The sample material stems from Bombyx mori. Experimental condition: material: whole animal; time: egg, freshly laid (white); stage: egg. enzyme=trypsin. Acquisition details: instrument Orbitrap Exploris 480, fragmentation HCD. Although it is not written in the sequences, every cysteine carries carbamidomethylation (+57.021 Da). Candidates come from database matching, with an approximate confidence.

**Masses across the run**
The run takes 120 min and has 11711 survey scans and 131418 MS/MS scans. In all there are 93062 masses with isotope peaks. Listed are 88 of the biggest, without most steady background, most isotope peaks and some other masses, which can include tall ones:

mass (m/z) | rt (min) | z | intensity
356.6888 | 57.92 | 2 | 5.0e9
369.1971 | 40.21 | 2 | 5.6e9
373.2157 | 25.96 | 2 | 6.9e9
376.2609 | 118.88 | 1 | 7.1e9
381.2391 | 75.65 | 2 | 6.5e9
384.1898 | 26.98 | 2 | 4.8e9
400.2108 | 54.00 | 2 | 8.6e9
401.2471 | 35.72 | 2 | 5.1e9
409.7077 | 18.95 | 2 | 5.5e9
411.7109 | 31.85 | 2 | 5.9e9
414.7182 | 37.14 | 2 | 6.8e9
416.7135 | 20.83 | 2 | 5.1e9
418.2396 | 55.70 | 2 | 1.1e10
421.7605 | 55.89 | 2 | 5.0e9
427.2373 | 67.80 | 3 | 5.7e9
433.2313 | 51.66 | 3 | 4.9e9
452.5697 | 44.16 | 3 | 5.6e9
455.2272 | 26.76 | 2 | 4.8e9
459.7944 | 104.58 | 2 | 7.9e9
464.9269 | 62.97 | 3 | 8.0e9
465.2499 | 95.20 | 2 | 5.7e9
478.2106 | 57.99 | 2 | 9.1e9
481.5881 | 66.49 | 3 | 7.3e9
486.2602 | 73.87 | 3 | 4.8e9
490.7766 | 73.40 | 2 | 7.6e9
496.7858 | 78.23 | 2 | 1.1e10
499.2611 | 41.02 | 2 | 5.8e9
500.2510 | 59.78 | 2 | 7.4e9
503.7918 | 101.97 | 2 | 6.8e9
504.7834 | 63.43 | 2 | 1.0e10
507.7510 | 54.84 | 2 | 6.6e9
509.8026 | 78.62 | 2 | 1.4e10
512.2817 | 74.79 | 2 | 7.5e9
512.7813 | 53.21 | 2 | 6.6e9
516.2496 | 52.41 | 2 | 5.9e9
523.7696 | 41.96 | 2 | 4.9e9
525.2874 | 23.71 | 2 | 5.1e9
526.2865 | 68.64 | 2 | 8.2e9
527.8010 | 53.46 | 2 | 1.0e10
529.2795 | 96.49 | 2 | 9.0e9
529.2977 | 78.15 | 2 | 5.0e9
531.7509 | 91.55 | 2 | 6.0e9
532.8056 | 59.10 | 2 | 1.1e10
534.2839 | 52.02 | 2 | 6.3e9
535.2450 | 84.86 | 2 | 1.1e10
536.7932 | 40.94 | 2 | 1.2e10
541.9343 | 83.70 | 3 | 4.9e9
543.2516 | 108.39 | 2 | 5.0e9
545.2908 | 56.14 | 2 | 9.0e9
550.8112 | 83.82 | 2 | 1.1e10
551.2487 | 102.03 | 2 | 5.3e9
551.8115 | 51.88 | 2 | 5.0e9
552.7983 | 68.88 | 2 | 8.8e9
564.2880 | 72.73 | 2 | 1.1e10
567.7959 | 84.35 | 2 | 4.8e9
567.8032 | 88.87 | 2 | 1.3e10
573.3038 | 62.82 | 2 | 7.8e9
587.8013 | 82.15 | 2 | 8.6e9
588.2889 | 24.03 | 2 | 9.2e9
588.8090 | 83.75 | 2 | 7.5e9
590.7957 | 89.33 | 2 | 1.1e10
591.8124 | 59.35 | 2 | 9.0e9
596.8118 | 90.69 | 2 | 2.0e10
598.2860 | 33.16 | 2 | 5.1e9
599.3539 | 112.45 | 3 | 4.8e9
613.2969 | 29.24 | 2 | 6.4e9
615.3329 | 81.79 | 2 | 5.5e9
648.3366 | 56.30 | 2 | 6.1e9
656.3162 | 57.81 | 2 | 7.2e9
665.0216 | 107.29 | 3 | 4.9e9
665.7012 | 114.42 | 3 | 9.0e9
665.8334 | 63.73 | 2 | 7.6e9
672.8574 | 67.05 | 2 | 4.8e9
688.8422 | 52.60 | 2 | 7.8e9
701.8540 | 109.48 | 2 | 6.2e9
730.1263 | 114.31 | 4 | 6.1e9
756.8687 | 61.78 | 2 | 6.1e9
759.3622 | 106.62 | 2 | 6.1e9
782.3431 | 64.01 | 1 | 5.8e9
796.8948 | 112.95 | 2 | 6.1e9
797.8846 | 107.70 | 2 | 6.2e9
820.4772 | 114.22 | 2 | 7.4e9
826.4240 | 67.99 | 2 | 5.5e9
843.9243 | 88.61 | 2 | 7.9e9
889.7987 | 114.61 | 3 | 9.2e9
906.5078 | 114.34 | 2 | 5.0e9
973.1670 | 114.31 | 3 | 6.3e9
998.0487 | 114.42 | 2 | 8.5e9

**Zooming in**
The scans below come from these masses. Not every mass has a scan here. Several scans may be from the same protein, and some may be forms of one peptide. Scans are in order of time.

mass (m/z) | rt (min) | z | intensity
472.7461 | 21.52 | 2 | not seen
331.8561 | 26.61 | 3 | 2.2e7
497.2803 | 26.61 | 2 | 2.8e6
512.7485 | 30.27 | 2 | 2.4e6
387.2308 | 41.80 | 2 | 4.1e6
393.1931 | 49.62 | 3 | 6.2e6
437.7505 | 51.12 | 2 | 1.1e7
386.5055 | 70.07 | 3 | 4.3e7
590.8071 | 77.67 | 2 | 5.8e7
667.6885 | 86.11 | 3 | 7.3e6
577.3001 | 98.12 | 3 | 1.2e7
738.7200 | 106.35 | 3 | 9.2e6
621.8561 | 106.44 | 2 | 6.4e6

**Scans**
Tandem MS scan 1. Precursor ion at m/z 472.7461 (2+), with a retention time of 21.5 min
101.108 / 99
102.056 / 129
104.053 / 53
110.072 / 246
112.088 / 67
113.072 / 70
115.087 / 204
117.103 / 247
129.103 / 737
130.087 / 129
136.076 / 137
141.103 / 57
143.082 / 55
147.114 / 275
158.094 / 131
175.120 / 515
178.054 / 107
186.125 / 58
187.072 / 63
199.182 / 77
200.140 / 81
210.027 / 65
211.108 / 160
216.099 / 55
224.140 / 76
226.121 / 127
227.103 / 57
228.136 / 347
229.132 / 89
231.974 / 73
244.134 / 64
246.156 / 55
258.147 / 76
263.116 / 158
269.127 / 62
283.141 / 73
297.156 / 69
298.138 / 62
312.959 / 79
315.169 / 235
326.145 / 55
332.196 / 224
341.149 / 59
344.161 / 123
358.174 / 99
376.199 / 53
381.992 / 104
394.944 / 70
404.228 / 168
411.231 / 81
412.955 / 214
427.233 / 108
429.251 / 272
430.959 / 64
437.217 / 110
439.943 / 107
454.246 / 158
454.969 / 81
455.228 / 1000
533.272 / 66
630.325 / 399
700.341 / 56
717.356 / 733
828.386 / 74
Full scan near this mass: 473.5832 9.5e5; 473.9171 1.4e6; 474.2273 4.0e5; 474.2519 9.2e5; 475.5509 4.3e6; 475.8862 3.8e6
Ranked matches: {"VQSPEGTAR": "confident"}
Matched peaks: 717.356 is y7, 175.120 is y1, 630.325 is y6, 228.136 is b2, 315.169 is b3, 404.228 is y4, 211.108 is b2-NH3, 158.094 is y1-NH3, 102.056 is imm(E), 229.132 is y2-NH3, 200.140 is a2, 828.386 is y8-NH3, 297.156 is b3-H2O, 112.088 is imm(R-NH3), 533.272 is y5, 298.138 is b3-NH3, 246.156 is y2

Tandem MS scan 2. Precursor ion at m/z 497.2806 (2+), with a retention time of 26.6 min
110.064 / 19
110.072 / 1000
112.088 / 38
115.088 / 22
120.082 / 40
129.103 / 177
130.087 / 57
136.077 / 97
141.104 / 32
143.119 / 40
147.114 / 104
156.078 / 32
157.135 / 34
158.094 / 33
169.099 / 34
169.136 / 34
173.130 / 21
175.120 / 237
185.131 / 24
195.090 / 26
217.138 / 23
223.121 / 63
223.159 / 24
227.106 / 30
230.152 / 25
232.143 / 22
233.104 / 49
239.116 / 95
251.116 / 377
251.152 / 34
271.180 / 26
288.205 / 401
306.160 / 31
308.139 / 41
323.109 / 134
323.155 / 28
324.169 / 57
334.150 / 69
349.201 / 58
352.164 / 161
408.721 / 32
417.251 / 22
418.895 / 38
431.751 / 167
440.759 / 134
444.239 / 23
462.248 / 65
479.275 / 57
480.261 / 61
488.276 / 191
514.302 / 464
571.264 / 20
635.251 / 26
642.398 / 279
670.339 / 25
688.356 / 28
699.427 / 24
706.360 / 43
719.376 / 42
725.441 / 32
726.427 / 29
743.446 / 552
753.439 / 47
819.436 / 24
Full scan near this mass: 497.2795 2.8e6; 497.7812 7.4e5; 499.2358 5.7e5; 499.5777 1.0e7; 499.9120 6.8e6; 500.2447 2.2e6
Ranked matches: {"[+42.0106]-AHTKPEIR": "confident"}
Matched peaks: 110.072 is imm(H), 743.446 is y6, 514.302 is y4, 288.205 is y2, 251.116 is b2, 642.398 is y5, 175.120 is y1, 488.276 is p-H2O++, 431.751 is y7-H2O++, 352.164 is b3, 440.759 is y7++, 239.116 is internal HT, 334.150 is b3-H2O, 462.248 is b4-H2O, 223.121 is a2, 480.261 is b4, 324.169 is a3, 233.104 is b2-H2O, 706.360 is b6, 112.088 is imm(R-NH3), 158.094 is y1-NH3, 725.441 is y6-H2O, 227.106 is internal PE, 271.180 is y2-NH3, 230.152 is internal TK, 819.436 is b7, 417.251 is y3

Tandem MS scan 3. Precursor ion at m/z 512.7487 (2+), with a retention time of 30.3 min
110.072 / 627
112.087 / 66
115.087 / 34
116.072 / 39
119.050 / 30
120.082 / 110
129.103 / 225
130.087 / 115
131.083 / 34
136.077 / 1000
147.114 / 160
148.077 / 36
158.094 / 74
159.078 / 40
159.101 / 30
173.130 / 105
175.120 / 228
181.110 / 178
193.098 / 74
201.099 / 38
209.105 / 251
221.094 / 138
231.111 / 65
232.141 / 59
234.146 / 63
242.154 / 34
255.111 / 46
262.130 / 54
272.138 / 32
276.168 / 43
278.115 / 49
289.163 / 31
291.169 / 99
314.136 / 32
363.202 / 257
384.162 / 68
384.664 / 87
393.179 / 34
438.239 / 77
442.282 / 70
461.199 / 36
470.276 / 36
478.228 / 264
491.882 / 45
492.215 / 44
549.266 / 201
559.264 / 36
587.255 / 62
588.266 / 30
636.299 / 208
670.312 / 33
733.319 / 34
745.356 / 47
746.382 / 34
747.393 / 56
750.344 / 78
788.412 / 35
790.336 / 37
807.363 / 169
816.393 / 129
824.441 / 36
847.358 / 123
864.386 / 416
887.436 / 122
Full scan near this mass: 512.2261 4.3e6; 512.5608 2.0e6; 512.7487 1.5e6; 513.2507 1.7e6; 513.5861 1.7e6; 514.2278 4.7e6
Ranked matches: {"HAASGYFGSK": "confident"}
Matched peaks: 136.077 is imm(Y), 110.072 is imm(H), 209.105 is b2, 129.103 is y1-H2O, 181.110 is a2, 147.114 is y1, 221.094 is internal GY, 816.393 is y8, 887.436 is y9, 130.087 is y1-NH3, 120.082 is imm(F), 291.169 is y3, 438.239 is y4, 193.098 is internal GY-CO, 234.146 is y2, 587.255 is b6, 262.130 is b3-H2O, 745.356 is y7, 159.078 is internal AS, 559.264 is a6, 131.083 is internal AS-CO

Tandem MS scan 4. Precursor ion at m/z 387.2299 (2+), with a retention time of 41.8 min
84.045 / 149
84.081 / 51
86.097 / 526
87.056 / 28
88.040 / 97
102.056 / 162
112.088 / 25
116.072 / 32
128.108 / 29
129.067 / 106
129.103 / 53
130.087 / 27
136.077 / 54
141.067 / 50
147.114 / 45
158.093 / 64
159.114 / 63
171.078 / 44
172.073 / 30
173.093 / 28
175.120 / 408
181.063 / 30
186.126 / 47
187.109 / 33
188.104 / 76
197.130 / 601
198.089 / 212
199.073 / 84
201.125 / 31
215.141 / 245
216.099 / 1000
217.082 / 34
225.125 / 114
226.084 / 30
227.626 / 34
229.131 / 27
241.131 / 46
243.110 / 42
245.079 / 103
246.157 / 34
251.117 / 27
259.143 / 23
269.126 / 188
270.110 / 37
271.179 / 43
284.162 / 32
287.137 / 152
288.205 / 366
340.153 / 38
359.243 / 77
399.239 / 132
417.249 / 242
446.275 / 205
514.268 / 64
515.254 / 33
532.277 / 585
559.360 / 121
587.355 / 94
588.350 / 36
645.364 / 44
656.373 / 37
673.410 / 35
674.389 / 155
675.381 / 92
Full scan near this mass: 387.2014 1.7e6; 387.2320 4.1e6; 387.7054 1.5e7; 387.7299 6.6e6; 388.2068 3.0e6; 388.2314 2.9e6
Ranked matches: {"VSGLIER": "fairly confident", "VSGLEIR": "doubtful"}
The peaks leave doubt about the order of one residue pair.
Matched peaks, taking the likeliest candidate: 86.097 is imm(L/I), 175.120 is y1, 417.249 is y3, 102.056 is imm(E), 674.389 is y6, 287.137 is y2-NH3, 84.045 is imm(E-H2O), 399.239 is y3-H2O, 587.355 is y5, 158.093 is y1-NH3, 159.114 is a2, 656.373 is y6-H2O, 187.109 is b2, 112.088 is imm(R-NH3)

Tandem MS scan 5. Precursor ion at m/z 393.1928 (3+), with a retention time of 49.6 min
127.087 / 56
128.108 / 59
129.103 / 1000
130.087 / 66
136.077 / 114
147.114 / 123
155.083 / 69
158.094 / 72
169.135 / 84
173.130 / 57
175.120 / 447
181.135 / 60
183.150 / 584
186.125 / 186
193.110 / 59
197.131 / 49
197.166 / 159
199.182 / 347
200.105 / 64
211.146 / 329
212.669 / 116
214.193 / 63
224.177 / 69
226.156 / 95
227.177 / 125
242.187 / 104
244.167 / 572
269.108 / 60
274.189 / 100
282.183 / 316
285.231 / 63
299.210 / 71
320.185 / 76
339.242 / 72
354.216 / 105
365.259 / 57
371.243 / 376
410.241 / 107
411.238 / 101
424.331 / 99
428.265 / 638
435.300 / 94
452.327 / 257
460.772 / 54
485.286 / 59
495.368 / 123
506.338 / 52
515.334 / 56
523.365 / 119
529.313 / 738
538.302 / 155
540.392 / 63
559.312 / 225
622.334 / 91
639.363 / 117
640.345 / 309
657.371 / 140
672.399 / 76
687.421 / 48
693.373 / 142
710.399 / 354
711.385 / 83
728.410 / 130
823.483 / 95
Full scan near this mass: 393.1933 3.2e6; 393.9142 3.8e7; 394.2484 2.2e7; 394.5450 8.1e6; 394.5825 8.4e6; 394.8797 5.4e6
Ranked matches: {"HMSFHSYLR": "fairly confident"}
Matched peaks: 175.120 is y1, 538.302 is y4, 136.077 is imm(Y), 158.094 is y1-NH3, 269.108 is b2
Likely also present: KIPIAQTGPVR [z=3] - 242.187 is b2, 274.189 is y2, 371.243 is y3, 428.265 is y4, 529.313 is y5, 657.371 is y6, 728.410 is y7

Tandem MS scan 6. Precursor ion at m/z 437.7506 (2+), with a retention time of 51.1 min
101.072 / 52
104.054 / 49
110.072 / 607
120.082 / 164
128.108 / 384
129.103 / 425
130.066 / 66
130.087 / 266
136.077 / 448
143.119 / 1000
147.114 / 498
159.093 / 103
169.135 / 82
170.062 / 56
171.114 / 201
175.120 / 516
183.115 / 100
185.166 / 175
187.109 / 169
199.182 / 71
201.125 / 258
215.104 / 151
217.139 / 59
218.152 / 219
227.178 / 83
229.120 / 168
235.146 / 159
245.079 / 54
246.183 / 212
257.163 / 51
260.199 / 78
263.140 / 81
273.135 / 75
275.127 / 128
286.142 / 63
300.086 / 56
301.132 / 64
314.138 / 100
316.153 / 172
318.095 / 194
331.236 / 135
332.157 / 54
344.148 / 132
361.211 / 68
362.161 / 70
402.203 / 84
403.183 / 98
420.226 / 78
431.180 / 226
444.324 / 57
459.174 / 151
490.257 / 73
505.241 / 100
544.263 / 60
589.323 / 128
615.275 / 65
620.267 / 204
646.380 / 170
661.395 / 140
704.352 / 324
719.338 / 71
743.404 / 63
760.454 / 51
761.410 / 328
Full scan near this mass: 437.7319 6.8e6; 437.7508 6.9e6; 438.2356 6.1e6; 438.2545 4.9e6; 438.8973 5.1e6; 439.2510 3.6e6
Ranked matches: {"IDSDIIAK": "confident"}
Matched peaks: 147.114 is y1, 129.103 is y1-H2O, 761.410 is y7, 130.087 is y1-NH3, 201.125 is a2, 431.180 is b4, 218.152 is y2, 318.095 is internal DSD, 316.153 is b3, 646.380 is y6, 229.120 is b2, 331.236 is y3, 403.183 is a4, 743.404 is y7-H2O, 544.263 is b5, 444.324 is y4, 300.086 is internal DSD-H2O

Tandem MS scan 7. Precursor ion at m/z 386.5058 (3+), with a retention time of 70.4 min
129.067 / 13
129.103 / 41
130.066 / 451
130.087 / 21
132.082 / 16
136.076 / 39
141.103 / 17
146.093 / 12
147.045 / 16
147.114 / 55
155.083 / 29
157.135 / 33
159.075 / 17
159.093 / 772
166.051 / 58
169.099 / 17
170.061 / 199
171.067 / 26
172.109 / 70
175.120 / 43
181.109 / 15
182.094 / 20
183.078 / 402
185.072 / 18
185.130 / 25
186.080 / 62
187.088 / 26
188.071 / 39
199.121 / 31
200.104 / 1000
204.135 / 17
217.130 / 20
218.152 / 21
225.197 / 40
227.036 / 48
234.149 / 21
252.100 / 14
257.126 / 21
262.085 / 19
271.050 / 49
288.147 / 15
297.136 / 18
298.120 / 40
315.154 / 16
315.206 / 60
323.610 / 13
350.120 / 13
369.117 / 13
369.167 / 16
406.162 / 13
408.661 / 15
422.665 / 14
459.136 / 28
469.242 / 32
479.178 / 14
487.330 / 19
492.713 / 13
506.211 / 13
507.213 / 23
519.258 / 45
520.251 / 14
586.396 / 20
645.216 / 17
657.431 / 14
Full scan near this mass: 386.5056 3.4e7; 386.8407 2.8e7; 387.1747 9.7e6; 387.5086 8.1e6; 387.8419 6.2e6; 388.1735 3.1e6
Ranked matches: unidentified

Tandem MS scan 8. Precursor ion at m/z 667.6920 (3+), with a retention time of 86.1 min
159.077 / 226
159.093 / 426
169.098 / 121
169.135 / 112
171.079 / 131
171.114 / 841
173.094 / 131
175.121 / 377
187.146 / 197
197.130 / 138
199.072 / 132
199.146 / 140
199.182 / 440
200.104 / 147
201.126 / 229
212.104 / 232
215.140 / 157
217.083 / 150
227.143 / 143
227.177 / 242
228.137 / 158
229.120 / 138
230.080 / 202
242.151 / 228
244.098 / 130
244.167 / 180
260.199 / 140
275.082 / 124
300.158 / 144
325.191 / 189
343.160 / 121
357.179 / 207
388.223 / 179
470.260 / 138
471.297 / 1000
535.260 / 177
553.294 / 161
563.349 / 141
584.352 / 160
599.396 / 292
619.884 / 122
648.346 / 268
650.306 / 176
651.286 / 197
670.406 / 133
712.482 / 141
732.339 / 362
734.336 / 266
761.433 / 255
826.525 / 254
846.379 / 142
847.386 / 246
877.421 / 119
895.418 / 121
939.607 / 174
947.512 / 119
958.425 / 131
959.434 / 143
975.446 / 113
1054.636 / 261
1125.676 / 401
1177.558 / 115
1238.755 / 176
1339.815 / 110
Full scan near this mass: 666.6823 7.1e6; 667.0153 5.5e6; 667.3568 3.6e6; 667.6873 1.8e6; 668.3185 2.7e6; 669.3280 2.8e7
Ranked matches: {"VATDNCTLADLNLKPNLK picked at isotope +1": "confident"}
Matched peaks: 471.297 is y4, 171.114 is b2, 1125.676 is y10, 599.396 is y5, 1054.636 is y9, 826.525 is y7, 325.191 is internal PNL, 244.167 is a3, 1238.755 is y11, 939.607 is y8, 300.158 is internal LAD, 563.349 is y10++, 712.482 is y6, 260.199 is y2, 670.406 is y12++, 619.884 is y11++, 1339.815 is y12

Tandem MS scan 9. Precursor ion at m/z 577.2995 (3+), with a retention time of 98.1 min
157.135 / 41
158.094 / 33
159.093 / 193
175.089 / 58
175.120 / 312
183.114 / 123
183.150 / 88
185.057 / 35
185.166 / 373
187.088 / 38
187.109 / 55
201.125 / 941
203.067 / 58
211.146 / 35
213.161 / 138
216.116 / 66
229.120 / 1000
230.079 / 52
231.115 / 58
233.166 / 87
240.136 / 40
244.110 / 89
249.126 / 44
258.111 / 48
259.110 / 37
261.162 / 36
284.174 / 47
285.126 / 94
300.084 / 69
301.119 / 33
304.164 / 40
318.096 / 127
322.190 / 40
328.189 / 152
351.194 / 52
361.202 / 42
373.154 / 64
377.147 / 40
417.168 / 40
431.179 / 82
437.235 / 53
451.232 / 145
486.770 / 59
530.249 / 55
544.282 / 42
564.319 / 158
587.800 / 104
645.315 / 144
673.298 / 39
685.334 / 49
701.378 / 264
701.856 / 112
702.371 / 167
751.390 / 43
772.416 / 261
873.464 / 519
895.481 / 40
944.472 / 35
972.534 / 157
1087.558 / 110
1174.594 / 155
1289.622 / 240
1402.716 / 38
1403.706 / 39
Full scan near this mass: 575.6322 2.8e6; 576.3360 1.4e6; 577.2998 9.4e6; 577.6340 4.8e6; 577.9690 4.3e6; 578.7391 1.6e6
Ranked matches: {"VEVLDSDVTAHLFER": "confident"}
Matched peaks: 229.120 is b2, 201.125 is a2, 873.464 is y7, 185.166 is internal VL-CO, 175.120 is y1, 701.378 is y5, 772.416 is y6, 1289.622 is y11, 564.319 is y4, 972.534 is y8, 1174.594 is y10, 328.189 is b3, 451.232 is y3, 645.315 is y11++, 213.161 is internal VL, 318.096 is internal DSD, 701.856 is y12++, 1087.558 is y9, 587.800 is y10++, 233.166 is internal LF-CO, 431.179 is internal LDSD, 300.084 is internal DSD-H2O, 486.770 is y8++, 203.067 is internal DS, 437.235 is y7++, 351.194 is y5++, 751.390 is y13++, 544.282 is y9++, 304.164 is y2, 322.190 is internal AHL, 417.168 is internal DSDV, 1402.716 is y12, 261.162 is internal LF, 185.057 is internal DS-H2O, 158.094 is y1-NH3

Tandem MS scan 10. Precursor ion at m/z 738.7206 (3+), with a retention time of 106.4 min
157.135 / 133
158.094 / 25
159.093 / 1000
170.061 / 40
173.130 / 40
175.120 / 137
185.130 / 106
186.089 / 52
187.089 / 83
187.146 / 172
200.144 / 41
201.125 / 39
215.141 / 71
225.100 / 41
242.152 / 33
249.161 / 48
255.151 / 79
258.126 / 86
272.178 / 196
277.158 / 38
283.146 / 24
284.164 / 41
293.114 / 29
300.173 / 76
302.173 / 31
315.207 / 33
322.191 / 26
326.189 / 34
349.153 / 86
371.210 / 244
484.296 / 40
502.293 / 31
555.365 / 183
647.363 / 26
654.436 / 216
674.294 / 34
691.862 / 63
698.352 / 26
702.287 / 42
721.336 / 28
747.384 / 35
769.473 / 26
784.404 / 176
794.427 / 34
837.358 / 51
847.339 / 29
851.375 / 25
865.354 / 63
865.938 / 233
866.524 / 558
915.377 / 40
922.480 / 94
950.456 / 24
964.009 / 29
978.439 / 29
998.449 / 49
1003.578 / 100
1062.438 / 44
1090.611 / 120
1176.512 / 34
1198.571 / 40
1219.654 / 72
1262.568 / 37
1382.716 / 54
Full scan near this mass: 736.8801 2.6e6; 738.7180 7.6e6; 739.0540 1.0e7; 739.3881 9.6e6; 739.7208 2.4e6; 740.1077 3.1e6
Ranked matches: {"LAWLYGQYESHPDVPLGIR": "confident"}
Matched peaks: 159.093 is imm(W), 866.524 is y8, 371.210 is b3, 865.938 is y15++, 654.436 is y6, 272.178 is internal WL-CO, 555.365 is y5, 784.404 is y14++, 175.120 is y1, 157.135 is a2, 1090.611 is y10, 185.130 is b2, 1003.578 is y9, 922.480 is y16++, 258.126 is internal AW, 349.153 is internal YGQ, 300.173 is internal WL, 1219.654 is y11, 691.862 is y12++, 1382.716 is y12, 186.089 is internal GQ, 249.161 is internal LY-CO, 225.100 is internal SH, 484.296 is b4, 277.158 is internal LY, 747.384 is y13-NH3++, 502.293 is y9++, 293.114 is internal YE, 647.363 is b5, 158.094 is y1-NH3

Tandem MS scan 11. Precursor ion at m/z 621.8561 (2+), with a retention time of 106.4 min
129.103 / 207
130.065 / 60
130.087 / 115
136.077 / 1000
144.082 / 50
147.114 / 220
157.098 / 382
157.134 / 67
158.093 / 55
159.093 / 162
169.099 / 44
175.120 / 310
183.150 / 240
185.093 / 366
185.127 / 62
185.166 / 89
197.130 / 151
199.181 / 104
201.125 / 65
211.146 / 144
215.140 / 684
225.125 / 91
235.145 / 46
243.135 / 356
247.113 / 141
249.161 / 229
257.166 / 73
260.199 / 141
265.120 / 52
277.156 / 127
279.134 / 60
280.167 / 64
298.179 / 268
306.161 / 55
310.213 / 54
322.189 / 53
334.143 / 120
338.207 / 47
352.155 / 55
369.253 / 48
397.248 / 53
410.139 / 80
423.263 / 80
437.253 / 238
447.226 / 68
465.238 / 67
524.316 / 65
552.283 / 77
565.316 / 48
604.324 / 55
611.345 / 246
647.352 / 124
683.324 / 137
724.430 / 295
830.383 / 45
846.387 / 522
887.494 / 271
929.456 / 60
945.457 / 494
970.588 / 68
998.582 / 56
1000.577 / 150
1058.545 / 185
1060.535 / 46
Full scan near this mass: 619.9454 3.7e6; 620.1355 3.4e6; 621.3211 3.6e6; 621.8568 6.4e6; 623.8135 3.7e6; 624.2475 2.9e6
Ranked matches: {"ELLYLSTYLK": "confident"}
Matched peaks: 136.077 is imm(Y), 215.140 is a2, 243.135 is b2, 724.430 is y6, 887.494 is y7, 611.345 is y5, 147.114 is y1, 129.103 is y1-H2O, 1000.577 is y8, 260.199 is y2, 334.143 is internal STY-H2O, 130.087 is y1-NH3, 225.125 is b2-H2O, 423.263 is y3, 465.238 is internal YLST, 524.316 is y4, 352.155 is internal STY, 338.207 is b3-H2O

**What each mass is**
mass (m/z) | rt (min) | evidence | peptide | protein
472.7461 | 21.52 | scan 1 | VQSPEGTAR | Nuclear protein localization protein 4 homolog (A0A8R2R1P2)
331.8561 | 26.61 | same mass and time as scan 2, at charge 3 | [+42.0106]-AHTKPEIR | Uncharacterized protein (A0A8R2AR60)
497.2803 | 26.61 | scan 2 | [+42.0106]-AHTKPEIR | Uncharacterized protein (A0A8R2AR60)
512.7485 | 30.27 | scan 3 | HAASGYFGSK | Nuclear protein localization protein 4 homolog (A0A8R2R1P2)
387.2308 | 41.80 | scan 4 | VSGLIER | Nuclear protein localization protein 4 homolog (A0A8R2R1P2)
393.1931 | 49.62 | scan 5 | HMSFHSYLR | Nuclear protein localization protein 4 homolog (A0A8R2R1P2)
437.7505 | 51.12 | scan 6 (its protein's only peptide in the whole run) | IDSDIIAK | RRM domain-containing protein (A0A8R2GAW2) (rests on one peptide)
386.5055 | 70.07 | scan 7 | unlabelled | -
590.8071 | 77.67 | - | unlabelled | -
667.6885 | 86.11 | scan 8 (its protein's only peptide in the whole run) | VATDNCTLADLNLKPNLK picked at isotope +1 | Ubiquitin-like domain-containing CTD phosphatase 1 (A0A8R1WGY7) (rests on one peptide)
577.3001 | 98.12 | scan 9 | VEVLDSDVTAHLFER | Nuclear protein localization protein 4 homolog (A0A8R2R1P2)
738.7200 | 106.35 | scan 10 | LAWLYGQYESHPDVPLGIR | Nuclear protein localization protein 4 homolog (A0A8R2R1P2)
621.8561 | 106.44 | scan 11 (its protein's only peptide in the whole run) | ELLYLSTYLK | Ubiquitin-like domain-containing CTD phosphatase 1 (A0A8R1WGY7) (rests on one peptide)

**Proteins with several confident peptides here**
- Scans 1, 3, 4, 5, 9 and 10: 6 peptides of Nuclear protein localization protein 4 homolog (A0A8R2R1P2). These scans cover residues 43-66, 177-183, 219-227, 303-321 and 411-420 of its 661 residues.
- Scans 8 and 11: 2 peptides of Ubiquitin-like domain-containing CTD phosphatase 1 (101735460, A0A8R1WGY7). These scans cover residues 60-77 and 287-296 of its 339 residues.